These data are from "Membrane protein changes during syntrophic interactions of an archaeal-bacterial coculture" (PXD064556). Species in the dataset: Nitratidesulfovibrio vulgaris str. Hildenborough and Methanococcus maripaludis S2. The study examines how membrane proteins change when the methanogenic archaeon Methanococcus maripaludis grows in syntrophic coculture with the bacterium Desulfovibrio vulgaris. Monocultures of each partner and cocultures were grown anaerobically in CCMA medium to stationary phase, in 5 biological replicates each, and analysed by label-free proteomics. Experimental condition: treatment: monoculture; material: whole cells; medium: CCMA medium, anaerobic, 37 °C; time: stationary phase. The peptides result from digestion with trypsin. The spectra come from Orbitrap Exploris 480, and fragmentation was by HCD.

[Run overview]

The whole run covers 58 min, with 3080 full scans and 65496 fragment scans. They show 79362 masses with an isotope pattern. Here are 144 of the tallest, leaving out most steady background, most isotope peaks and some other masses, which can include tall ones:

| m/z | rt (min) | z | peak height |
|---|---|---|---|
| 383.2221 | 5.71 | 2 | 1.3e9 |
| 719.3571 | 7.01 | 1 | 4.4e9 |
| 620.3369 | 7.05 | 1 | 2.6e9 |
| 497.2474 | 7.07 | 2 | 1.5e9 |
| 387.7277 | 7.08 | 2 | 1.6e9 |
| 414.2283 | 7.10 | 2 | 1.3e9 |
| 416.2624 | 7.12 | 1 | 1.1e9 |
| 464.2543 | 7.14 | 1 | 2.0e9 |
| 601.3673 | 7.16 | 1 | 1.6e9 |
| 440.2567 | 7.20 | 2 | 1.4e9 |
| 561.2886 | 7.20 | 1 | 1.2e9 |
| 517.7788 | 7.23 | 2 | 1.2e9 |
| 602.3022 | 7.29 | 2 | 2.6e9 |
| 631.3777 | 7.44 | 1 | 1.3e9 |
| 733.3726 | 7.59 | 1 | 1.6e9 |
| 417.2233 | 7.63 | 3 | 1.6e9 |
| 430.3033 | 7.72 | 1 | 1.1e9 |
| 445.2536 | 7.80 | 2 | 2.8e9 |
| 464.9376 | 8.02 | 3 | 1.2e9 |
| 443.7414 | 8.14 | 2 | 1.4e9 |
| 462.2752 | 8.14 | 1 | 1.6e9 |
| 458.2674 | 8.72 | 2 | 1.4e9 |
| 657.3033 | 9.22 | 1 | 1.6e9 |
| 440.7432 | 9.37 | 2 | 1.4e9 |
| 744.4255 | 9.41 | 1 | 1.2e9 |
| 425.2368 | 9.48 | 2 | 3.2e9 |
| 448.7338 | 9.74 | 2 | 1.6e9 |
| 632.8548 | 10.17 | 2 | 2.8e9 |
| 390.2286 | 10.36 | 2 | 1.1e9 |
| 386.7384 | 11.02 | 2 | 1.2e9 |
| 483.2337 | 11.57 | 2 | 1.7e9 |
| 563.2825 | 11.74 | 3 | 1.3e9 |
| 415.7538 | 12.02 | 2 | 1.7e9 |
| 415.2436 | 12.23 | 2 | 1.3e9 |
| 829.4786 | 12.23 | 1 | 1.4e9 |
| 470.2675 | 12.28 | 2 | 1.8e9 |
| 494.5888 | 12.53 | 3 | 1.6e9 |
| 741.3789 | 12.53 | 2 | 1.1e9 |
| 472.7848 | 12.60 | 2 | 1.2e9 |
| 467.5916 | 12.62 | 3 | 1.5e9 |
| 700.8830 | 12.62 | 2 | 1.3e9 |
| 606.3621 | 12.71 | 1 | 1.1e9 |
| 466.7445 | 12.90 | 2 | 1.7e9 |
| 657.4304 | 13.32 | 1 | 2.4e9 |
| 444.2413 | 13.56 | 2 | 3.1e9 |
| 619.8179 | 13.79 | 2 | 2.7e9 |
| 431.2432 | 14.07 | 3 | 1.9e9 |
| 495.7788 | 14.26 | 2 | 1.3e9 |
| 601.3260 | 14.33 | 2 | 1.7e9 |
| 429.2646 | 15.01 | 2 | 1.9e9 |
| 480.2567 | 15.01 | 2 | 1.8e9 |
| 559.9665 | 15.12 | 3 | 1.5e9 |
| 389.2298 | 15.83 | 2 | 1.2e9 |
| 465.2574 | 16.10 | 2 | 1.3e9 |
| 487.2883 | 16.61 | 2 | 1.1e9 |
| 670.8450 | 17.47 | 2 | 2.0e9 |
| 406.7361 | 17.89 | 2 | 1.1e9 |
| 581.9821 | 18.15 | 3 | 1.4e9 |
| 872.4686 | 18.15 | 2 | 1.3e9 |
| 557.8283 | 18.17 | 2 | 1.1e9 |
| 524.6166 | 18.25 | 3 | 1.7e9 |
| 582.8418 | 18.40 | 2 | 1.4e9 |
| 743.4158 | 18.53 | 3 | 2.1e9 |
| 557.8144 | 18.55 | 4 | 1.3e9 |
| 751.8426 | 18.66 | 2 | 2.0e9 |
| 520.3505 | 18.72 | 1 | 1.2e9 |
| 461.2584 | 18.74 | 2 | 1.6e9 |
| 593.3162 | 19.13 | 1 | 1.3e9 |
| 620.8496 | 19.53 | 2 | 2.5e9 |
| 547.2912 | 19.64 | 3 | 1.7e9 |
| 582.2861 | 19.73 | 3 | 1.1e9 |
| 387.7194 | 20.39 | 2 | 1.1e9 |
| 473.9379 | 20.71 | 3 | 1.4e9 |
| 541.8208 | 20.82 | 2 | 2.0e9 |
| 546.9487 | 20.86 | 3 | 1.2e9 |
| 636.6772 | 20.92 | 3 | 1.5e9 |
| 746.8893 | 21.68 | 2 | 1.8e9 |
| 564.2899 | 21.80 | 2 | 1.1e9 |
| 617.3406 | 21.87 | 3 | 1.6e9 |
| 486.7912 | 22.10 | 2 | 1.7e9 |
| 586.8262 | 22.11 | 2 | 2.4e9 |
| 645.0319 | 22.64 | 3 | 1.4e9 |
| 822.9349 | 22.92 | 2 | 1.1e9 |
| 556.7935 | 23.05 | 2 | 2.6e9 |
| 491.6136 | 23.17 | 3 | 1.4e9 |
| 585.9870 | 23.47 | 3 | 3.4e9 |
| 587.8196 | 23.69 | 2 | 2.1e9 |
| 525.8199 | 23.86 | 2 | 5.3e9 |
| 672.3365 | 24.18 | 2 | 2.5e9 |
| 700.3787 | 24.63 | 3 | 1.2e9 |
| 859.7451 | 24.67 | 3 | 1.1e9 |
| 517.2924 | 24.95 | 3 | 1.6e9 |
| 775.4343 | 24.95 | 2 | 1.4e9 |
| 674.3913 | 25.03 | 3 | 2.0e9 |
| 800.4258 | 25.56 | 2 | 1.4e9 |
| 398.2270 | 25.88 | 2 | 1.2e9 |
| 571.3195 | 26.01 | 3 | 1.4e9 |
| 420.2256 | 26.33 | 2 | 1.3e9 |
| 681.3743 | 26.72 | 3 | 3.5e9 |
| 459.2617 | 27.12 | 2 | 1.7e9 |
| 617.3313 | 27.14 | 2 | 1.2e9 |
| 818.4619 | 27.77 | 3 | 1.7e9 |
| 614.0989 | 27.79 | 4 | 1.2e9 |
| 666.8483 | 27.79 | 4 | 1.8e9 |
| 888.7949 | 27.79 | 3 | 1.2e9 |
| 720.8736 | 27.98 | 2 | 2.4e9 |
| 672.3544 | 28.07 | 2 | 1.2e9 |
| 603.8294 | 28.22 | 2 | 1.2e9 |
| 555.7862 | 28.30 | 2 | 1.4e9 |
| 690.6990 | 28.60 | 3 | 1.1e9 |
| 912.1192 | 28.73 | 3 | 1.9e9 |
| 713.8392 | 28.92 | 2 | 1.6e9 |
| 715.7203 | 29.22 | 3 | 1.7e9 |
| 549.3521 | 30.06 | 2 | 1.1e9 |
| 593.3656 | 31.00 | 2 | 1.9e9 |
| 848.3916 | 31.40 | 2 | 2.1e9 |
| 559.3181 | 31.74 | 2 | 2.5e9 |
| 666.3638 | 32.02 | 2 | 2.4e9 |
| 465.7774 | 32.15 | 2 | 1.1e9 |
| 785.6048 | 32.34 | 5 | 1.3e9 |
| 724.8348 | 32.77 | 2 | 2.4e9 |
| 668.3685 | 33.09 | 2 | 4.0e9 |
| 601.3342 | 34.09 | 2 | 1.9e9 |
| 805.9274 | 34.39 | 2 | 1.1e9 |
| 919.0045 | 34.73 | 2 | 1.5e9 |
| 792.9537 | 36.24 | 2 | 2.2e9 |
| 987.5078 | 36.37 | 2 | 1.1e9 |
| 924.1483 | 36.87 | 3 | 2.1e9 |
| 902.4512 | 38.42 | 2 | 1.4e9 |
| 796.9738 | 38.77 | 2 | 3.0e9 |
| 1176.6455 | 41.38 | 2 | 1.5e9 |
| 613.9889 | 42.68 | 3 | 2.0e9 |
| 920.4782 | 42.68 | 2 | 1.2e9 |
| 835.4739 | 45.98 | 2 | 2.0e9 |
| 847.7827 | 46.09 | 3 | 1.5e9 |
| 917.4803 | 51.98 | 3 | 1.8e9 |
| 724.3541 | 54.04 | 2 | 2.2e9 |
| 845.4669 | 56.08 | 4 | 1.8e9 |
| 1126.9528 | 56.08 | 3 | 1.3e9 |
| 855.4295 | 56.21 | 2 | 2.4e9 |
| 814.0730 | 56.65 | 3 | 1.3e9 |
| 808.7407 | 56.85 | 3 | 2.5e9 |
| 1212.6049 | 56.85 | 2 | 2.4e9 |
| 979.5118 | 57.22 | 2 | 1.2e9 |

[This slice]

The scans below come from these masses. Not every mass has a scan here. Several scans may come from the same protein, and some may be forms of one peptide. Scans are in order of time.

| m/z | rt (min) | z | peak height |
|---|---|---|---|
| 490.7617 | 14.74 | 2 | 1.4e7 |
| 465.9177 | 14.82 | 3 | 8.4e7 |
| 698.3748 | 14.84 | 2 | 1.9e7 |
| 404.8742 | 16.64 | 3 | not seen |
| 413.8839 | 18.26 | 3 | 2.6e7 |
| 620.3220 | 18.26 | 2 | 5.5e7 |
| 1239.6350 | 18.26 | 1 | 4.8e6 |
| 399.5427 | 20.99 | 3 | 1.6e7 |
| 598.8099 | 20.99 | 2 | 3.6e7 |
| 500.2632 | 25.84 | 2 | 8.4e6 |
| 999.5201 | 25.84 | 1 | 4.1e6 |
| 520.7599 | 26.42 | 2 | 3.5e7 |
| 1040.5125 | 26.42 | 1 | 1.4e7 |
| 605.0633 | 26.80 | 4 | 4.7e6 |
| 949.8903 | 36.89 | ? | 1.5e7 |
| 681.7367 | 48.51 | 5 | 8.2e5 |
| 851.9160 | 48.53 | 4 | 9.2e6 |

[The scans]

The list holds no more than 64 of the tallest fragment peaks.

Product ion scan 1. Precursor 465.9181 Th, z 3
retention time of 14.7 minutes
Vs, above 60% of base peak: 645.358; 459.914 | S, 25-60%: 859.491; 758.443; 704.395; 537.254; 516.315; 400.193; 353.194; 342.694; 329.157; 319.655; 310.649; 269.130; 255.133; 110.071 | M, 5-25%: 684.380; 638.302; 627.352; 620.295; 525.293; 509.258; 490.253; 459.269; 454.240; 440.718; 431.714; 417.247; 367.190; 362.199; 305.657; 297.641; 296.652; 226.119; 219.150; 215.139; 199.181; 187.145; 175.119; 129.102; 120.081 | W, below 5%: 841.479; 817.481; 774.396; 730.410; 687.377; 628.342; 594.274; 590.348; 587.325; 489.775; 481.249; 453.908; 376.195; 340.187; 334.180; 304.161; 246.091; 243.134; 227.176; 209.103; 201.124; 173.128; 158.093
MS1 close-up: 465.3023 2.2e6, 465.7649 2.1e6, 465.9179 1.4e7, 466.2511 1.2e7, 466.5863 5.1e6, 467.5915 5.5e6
Peak identities:
175.119	y1 +R
304.161	y2 +E
417.247	y3 +L
516.315	y4 +V
645.358	y5 +E
758.443	y6 +I
859.491	y7 +T
329.157	b3 +RGD
400.193	b4 +A
537.254	b5 +H
269.130	b5^2
638.302	b6 +T
319.655	b6^2
376.195	b7^2 +I
440.718	b8^2 +E
490.253	b9^2 +V
158.093	y1-NH3
627.352	y5-H2O
841.479	y7-H2O
489.775	y8-H2O^2
525.293	y9-H2O^2
620.295	b6-H2O
310.649	b6-H2O^2
367.190	b7-H2O^2
431.714	b8-H2O^2
481.249	b9-H2O^2
509.258	a5
459.914	prec-H2O^3
187.145	TI-CO internal
209.103	AH internal
215.139	TI internal
243.134	IE internal
110.071	immonium H
Peptide call: RGDAHTIEVLER - firm

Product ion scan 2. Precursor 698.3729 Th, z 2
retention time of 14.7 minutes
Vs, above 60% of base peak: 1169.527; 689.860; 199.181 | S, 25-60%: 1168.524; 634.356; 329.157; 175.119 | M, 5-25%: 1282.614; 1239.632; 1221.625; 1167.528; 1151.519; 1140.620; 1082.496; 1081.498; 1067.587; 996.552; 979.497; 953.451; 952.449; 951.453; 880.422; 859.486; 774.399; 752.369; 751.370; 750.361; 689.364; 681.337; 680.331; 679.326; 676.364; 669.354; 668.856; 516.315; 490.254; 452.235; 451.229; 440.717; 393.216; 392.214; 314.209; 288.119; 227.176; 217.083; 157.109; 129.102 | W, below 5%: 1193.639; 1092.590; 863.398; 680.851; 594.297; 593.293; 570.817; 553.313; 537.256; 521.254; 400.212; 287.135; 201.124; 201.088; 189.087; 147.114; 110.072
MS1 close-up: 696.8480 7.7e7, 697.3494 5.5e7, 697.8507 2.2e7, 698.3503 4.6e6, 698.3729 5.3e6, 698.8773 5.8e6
Same neutral mass as scan 1, in a different charge state and at about the same time. The peaks in common include that scan's b3, b5, b8^2, b9^2, y1, y4 and y7.
Peak identities:
175.119	y1 +R
516.315	y4 +VLE
859.486	y7 +TIE
996.552	y8 +H
1067.587	y9 +A
1239.632	y11 +GD
329.157	b3 +RGD
537.256	b5 +AH
880.422	b8 +TIE
440.717	b8^2
979.497	b9 +V
490.254	b9^2
1092.590	b10 +L
1221.625	b11 +E
157.109	y1-H2O
287.135	y2-NH3
863.398	b8-NH3
689.364	prec-H2O^2
689.860	prec-NH3^2
110.072	immonium H
Peptide call: RGDAHTIEVLER - firm
Likely also present: IISEAEASAESSAK (2+), giving y1 147.114, b2 227.176, b3 314.209, y4 392.214, y5 521.254, y7 679.326, y8 750.361

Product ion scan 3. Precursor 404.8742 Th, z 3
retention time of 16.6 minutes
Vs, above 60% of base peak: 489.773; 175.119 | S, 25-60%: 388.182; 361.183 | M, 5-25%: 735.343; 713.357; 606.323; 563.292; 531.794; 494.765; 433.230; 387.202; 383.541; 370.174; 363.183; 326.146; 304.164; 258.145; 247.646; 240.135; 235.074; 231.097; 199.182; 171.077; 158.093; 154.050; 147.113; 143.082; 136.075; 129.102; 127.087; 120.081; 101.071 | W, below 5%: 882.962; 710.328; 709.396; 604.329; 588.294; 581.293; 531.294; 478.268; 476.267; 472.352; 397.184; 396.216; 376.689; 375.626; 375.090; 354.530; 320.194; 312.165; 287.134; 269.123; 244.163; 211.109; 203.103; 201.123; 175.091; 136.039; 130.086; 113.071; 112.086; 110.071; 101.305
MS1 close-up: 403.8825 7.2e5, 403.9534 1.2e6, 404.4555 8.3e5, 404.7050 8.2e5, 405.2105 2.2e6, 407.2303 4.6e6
Peak identities:
175.119	y1 +R
247.646	y3^2 +YR
312.165	y4^2 +E
376.689	y5^2 +E
433.230	y6^2 +L
489.773	y7^2 +L
563.292	y8^2 +M(ox)
235.074	b2 +SM(ox)
158.093	y1-NH3
735.343	y5-NH3
531.294	y8-CH4SO^2
171.077	b2-CH4SO
383.541	prec-CH4SO^3
112.086	immonium R-NH3
136.075	immonium Y
531.794	y8-CH4SO^2 isotope
Peptide call: SM(ox)LLEEYRR - firm

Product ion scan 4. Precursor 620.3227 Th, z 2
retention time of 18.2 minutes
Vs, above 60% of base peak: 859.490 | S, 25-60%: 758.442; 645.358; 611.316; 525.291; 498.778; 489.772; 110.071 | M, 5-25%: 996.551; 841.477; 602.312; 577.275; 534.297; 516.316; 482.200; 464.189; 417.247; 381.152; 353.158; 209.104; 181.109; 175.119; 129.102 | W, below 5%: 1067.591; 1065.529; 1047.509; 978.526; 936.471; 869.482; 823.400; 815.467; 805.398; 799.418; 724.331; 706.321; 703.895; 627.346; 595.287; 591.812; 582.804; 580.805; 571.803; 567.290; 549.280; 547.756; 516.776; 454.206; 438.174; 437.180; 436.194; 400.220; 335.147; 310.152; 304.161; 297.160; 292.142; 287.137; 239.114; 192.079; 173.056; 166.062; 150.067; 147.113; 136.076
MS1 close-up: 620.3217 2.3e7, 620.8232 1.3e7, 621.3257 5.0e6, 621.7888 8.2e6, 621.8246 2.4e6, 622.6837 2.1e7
Relative to scan 2, this peptide measures about 156.10 Da lighter. Recurring here: scan 2's y1, y4, y7, y8 and y9. Shifted by that mass: scan 2's b3 to 173.056 (b2 here), b5 to 381.152 (b4 here), b8 to 724.331 (b7 here), b9 to 823.400 (b8 here), b11 to 1065.529 (b10 here).
Peak identities:
175.119	y1 +R
304.161	y2 +E
417.247	y3 +L
516.316	y4 +V
645.358	y5 +E
758.442	y6 +I
859.490	y7 +T
996.551	y8 +H
498.778	y8^2
1067.591	y9 +A
534.297	y9^2
591.812	y10^2 +D
173.056	b2 +GD
381.152	b4 +AH
482.200	b5 +T
595.287	b6 +I
724.331	b7 +E
823.400	b8 +V
1065.529	b10 +LE
287.137	y2-NH3
400.220	y3-NH3
627.346	y5-H2O
841.477	y7-H2O
489.772	y8-H2O^2
525.291	y9-H2O^2
582.804	y10-H2O^2
464.189	b5-H2O
577.275	b6-H2O
706.321	b7-H2O
1047.509	b10-H2O
353.158	a4
454.206	a5
567.290	a6
611.316	prec-H2O^2
181.109	AH-CO internal
209.104	AH internal
239.114	HT internal
292.142	AHT-H2O internal
310.152	AHT internal
110.071	immonium H
Peptide call: GDAHTIEVLER - firm

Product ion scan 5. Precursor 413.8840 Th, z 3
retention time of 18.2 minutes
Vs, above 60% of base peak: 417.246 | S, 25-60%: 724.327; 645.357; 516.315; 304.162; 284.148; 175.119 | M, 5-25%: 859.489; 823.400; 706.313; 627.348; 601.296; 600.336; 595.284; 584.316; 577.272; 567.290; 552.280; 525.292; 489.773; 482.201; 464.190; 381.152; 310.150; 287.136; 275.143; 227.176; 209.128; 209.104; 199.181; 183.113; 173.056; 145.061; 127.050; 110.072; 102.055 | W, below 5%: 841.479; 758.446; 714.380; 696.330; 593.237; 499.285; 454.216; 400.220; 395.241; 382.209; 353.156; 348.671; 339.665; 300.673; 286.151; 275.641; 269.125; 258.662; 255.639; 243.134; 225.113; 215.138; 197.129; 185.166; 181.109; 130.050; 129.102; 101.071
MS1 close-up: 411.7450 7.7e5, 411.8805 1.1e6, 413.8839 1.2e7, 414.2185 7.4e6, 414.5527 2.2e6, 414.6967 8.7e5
The same neutral mass as scan 4, at another charge and at about the same time. Recurring here: scan 4's b8, y1, y2, y3, y4, y5, y6 and y7.
Peak identities:
175.119	y1 +R
304.162	y2 +E
417.246	y3 +L
209.128	y3^2
516.315	y4 +V
258.662	y4^2
645.357	y5 +E
758.446	y6 +I
859.489	y7 +T
173.056	b2 +GD
381.152	b4 +AH
482.201	b5 +T
595.284	b6 +I
724.327	b7 +E
823.400	b8 +V
286.151	y2-H2O
287.136	y2-NH3
400.220	y3-NH3
499.285	y4-NH3
627.348	y5-H2O
841.479	y7-H2O
489.773	y8-H2O^2
525.292	y9-H2O^2
464.190	b5-H2O
577.272	b6-H2O
706.313	b7-H2O
145.061	a2
353.156	a4
567.290	a6
696.330	a7
181.109	AH-CO internal
197.129	TI-H2O internal
209.104	AH internal
215.138	TI internal
243.134	IE internal
310.150	AHT internal
102.055	immonium E
110.072	immonium H
Peptide call: GDAHTIEVLER - firm

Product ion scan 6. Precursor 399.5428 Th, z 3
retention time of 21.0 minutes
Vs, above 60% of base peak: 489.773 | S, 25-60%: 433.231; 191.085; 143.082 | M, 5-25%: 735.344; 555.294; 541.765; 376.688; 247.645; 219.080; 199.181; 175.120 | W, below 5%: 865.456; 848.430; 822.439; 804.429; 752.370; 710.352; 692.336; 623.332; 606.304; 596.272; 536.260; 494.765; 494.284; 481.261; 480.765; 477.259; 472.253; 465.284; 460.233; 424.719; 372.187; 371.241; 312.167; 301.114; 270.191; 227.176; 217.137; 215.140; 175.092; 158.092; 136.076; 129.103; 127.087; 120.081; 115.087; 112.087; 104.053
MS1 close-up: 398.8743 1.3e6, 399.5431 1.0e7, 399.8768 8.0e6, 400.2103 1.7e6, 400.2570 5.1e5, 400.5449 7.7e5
Compared with scan 3, this peptide measures about 15.99 Da lighter. Recurring here: scan 3's y1, y3^2, y4^2, y5^2, y6^2 and y7^2. Moved by the same mass, divided by the ion's charge: scan 3's b2 to 219.080, y8^2 to 555.294.
Peak identities:
175.120	y1 +R
494.284	y3 +YR
247.645	y3^2
623.332	y4 +E
312.167	y4^2
752.370	y5 +E
376.688	y5^2
865.456	y6 +L
433.231	y6^2
489.773	y7^2 +L
555.294	y8^2 +M
219.080	b2 +SM
158.092	y1-NH3
477.259	y3-NH3
606.304	y4-NH3
735.344	y5-NH3
848.430	y6-NH3
424.719	y6-NH3^2
480.765	y7-H2O^2
481.261	y7-NH3^2
191.085	a2
199.181	LL-CO internal
227.176	LL internal
104.053	immonium M
112.087	immonium R-NH3
136.076	immonium Y
Peptide call: SMLLEEYRR - firm

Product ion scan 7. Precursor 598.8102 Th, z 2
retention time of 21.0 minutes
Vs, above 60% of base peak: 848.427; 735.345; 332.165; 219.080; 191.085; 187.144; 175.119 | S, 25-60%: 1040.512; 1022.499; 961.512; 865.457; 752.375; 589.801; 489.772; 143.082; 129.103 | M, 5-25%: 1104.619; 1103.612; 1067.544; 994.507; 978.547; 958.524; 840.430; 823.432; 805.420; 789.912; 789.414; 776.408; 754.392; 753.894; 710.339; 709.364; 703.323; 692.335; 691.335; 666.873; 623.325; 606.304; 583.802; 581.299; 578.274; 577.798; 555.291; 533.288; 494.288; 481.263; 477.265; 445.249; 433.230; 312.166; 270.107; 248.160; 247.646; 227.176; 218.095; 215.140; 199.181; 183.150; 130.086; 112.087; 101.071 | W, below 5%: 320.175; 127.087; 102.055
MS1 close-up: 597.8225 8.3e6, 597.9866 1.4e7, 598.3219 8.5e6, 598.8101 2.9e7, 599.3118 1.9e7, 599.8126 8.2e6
The same neutral mass as scan 6, at another charge and at about the same time. Shared peaks include that scan's y3, y4, y4^2, y5, y6, y6^2, y7^2 and y8^2.
Peak identities:
175.119	y1 +R
494.288	y3 +YR
623.325	y4 +E
312.166	y4^2
752.375	y5 +E
865.457	y6 +L
433.230	y6^2
978.547	y7 +L
489.772	y7^2
555.291	y8^2 +M
219.080	b2 +SM
332.165	b3 +L
445.249	b4 +L
703.323	b6 +EE
1022.499	b8 +YR
477.265	y3-NH3
606.304	y4-NH3
735.345	y5-NH3
848.427	y6-NH3
961.512	y7-NH3
481.263	y7-NH3^2
191.085	a2
994.507	a8
589.801	prec-H2O^2
199.181	LL-CO internal
227.176	LL internal
320.175	YR internal
102.055	immonium E
112.087	immonium R-NH3
Peptide call: SMLLEEYRR - firm

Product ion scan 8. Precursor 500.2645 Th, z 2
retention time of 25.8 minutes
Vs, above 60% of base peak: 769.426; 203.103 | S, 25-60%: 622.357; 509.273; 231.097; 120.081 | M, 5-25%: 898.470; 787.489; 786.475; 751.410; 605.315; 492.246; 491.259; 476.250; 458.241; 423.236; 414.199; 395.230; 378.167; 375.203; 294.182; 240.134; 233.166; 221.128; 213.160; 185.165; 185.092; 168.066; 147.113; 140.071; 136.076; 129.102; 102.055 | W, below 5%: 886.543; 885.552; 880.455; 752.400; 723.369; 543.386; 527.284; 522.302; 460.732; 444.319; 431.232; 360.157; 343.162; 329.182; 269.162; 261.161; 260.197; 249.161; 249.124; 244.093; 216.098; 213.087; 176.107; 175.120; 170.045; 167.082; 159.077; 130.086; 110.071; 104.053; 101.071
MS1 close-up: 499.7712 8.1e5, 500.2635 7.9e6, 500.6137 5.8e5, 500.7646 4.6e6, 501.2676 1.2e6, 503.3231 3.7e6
Peak identities:
147.113	y1 +K
294.182	y2 +F
395.230	y3 +T
509.273	y4 +N
622.357	y5 +I
769.426	y6 +F
898.470	y7 +E
231.097	b2 +TE
378.167	b3 +F
129.102	y1-H2O
130.086	y1-NH3
491.259	y4-H2O
492.246	y4-NH3
751.410	y6-H2O
752.400	y6-NH3
880.455	y7-H2O
213.087	b2-H2O
360.157	b3-H2O
203.103	a2
216.098	NT internal
221.128	TF-CO internal
233.166	FI-CO internal
249.124	TF internal
261.161	FI internal
329.182	INT internal
375.203	FIN internal
476.250	FINT internal
102.055	immonium E
120.081	immonium F
Peptide call: TEFINTFK - firm

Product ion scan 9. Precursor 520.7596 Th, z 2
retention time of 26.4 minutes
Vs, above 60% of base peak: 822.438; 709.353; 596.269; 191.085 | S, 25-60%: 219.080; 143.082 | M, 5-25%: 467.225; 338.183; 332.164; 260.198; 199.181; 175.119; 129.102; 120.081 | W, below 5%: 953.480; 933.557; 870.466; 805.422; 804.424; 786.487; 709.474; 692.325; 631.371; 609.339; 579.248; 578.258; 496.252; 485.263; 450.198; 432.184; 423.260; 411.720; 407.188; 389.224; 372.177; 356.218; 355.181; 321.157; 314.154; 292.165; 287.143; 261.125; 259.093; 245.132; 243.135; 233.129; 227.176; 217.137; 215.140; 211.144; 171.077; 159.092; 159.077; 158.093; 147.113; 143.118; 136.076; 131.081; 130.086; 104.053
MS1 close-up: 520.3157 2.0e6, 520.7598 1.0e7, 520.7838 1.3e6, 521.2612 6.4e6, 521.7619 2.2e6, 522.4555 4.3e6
Compared with scan 7, the neutral mass is about 156.10 Da lighter. Shared peaks include scan 7's b2, b3 and y1. Shifted by that mass, divided by the ion's charge: scan 7's y3 to 338.183 (y2 here), y4 to 467.225 (y3 here), y5 to 596.269 (y4 here), y6 to 709.353 (y5 here), y6^2 to 355.181 (y5^2 here).
Peak identities:
175.119	y1 +R
338.183	y2 +Y
467.225	y3 +E
596.269	y4 +E
709.353	y5 +L
355.181	y5^2
822.438	y6 +L
411.720	y6^2
953.480	y7 +M
219.080	b2 +SM
332.164	b3 +L
158.093	y1-NH3
321.157	y2-NH3
450.198	y3-NH3
578.258	y4-H2O
579.248	y4-NH3
692.325	y5-NH3
804.424	y6-H2O
314.154	b3-H2O
191.085	a2
199.181	LL-CO internal
215.140	LE-CO internal
217.137	ML-CO internal
227.176	LL internal
243.135	LE internal
245.132	ML internal
259.093	EE internal
356.218	LLE internal
372.177	LEE internal
485.263	LLEE internal
104.053	immonium M
136.076	immonium Y
Peptide call: SMLLEEYR - firm

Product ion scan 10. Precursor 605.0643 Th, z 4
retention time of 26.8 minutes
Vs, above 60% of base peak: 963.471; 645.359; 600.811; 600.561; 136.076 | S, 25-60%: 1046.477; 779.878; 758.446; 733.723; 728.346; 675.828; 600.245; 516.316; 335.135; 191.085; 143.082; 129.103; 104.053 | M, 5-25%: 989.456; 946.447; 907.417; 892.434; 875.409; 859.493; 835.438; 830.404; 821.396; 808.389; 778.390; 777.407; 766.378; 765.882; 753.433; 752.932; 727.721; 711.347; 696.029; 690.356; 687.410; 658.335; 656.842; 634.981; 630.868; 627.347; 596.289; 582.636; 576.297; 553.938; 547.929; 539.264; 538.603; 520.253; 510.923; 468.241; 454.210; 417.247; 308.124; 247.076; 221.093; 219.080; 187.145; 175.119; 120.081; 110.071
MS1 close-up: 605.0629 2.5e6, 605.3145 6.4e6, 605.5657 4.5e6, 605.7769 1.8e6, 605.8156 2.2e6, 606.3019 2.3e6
Against scan 1, the neutral mass is about 1021.50 Da heavier. Shared peaks include scan 1's y1, y3, y4, y5, y6 and y7. Shifted by that mass, divided by the ion's charge: scan 1's b5^2 to 779.878 (b13^2 here), b6^2 to 830.404 (b14^2 here).
Peak identities:
175.119	y1 +R
417.247	y3 +LE
516.316	y4 +V
645.359	y5 +E
758.446	y6 +I
859.493	y7 +T
658.335	y16^3
696.029	y17^3 +L
733.723	y18^3 +L
777.407	y19^3 +M
219.080	b2 +SM
675.828	b11^2
711.347	b12^2 +A
779.878	b13^2 +H
520.253	b13^3
830.404	b14^2 +T
553.938	b14^3
627.347	y5-H2O
821.396	b14-H2O^2
191.085	a2
600.561	prec-H2O^4
600.811	prec-NH3^4
104.053	immonium M
110.071	immonium H
136.076	immonium Y
Peptide call: SMLLEEYRRGDAHTIEVLER - firm

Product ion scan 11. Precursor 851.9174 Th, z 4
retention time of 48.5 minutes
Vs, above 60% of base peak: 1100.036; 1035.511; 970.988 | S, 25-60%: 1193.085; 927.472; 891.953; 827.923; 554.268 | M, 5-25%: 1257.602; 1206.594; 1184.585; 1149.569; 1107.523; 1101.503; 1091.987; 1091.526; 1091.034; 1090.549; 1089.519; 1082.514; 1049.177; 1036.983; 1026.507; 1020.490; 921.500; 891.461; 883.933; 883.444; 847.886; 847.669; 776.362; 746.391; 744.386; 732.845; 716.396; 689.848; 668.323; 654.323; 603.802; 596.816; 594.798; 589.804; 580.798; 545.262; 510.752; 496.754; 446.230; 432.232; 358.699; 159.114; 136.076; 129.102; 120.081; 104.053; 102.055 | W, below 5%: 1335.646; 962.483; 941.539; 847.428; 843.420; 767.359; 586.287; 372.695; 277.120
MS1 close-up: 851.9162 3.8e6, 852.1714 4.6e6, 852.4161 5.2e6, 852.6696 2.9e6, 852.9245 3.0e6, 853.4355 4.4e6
Peak identities:
921.500	y7
596.816	y9^2 +RD
654.323	y10^2 +D
689.848	y11^2 +A
746.391	y12^2 +I
827.923	y13^2 +Y
891.953	y14^2 +Q
927.472	y15^2 +A
970.988	y16^2 +S
1035.511	y17^2 +E
1100.036	y18^2 +E
1149.569	y19^2 +V
1193.085	y20^2 +S
1257.602	y21^2 +E
1049.177	y26^3
744.386	b6
372.695	b6^2
891.461	b7 +F
446.230	b7^2
1020.490	b8 +E
510.752	b8^2
1107.523	b9 +S
554.268	b9^2
1206.594	b10 +V
603.802	b10^2
1335.646	b11 +E
668.323	b11^2
732.845	b12^2 +E
776.362	b13^2 +S
883.444	y14-NH3^2
962.483	y16-NH3^2
1026.507	y17-H2O^2
1091.034	y18-H2O^2
1091.526	y18-NH3^2
1089.519	b9-H2O
545.262	b9-H2O^2
594.798	b10-H2O^2
767.359	b13-H2O^2
847.669	prec-NH3^4
277.120	FE internal
102.055	immonium E
104.053	immonium M
120.081	immonium F
136.076	immonium Y
Peptide call: MKDRNVFESVEESAQYIADRDYNWLIGR - firm

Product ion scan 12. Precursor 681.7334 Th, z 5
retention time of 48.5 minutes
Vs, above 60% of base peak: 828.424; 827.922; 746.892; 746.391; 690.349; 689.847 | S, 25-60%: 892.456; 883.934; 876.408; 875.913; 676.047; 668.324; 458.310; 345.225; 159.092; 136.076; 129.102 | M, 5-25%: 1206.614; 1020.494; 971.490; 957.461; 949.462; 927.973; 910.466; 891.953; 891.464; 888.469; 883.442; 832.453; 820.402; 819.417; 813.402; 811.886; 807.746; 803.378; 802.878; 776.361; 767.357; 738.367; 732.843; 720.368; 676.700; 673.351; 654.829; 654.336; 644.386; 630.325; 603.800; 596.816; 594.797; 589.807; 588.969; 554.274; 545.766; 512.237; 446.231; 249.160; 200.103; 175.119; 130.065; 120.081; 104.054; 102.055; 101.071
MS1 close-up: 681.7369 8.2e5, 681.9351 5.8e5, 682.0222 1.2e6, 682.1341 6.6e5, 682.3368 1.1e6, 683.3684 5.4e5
Same neutral mass as scan 11, at another charge and at about the same time. Recurring here: that scan's b12^2, b13^2, y9^2, y10^2, y11^2, y12^2, y13^2 and y14^2.
Peak identities:
175.119	y1 +R
345.225	y3 +IG
458.310	y4 +L
644.386	y5 +W
596.816	y9^2
654.336	y10^2 +D
689.847	y11^2 +A
746.391	y12^2 +I
827.922	y13^2 +Y
891.953	y14^2 +Q
446.231	b7^2
1020.494	b8 +E
554.274	b9^2 +S
603.800	b10^2 +V
668.324	b11^2 +E
732.843	b12^2 +E
776.361	b13^2 +S
811.886	b14^2 +A
875.913	b15^2 +Q
819.417	y13-NH3^2
883.442	y14-NH3^2
594.797	b10-H2O^2
767.357	b13-H2O^2
802.878	b14-H2O^2
200.103	AQ internal
101.071	immonium Q
102.055	immonium E
104.054	immonium M
120.081	immonium F
136.076	immonium Y
159.092	immonium W
690.349	y11^2 isotope
746.892	y12^2 isotope
803.378	b14-H2O^2 isotope
828.424	y13^2 isotope
876.408	b15^2 isotope
892.456	y14^2 isotope
Peptide call: MKDRNVFESVEESAQYIADRDYNWLIGR - firm

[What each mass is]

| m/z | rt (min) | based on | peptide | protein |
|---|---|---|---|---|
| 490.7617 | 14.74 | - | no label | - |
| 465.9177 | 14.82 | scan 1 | RGDAHTIEVLER | Conserved archaeal protein (Q6M0X7) |
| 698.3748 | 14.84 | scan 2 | RGDAHTIEVLER | Conserved archaeal protein (Q6M0X7) |
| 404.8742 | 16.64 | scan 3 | SM(ox)LLEEYRR | Conserved archaeal protein (Q6M0X7) |
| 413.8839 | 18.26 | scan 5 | GDAHTIEVLER | Conserved archaeal protein (Q6M0X7) |
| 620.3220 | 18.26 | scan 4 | GDAHTIEVLER | Conserved archaeal protein (Q6M0X7) |
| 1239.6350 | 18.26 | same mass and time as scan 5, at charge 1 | GDAHTIEVLER | Conserved archaeal protein (Q6M0X7) |
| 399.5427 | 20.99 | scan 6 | SMLLEEYRR | Conserved archaeal protein (Q6M0X7) |
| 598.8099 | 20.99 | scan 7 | SMLLEEYRR | Conserved archaeal protein (Q6M0X7) |
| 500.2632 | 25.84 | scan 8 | TEFINTFK | Conserved archaeal protein (Q6M0X7) |
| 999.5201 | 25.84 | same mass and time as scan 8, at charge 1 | TEFINTFK | Conserved archaeal protein (Q6M0X7) |
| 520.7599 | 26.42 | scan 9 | SMLLEEYR | Conserved archaeal protein (Q6M0X7) |
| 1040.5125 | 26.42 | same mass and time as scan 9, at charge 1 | SMLLEEYR | Conserved archaeal protein (Q6M0X7) |
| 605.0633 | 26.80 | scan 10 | SMLLEEYRRGDAHTIEVLER | Conserved archaeal protein (Q6M0X7) |
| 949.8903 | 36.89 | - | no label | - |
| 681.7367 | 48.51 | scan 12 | MKDRNVFESVEESAQYIADRDYNWLIGR | Conserved archaeal protein (Q6M0X7) |
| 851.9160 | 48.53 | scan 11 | MKDRNVFESVEESAQYIADRDYNWLIGR | Conserved archaeal protein (Q6M0X7) |

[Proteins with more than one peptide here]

- Scans 1, 2, 3, 4, 5, 6, 7, 8, 9, 10, 11 and 12: 7 peptides of Conserved archaeal protein (MMP0141, Q6M0X7). These scans cover residues 112-167 of its 290 residues.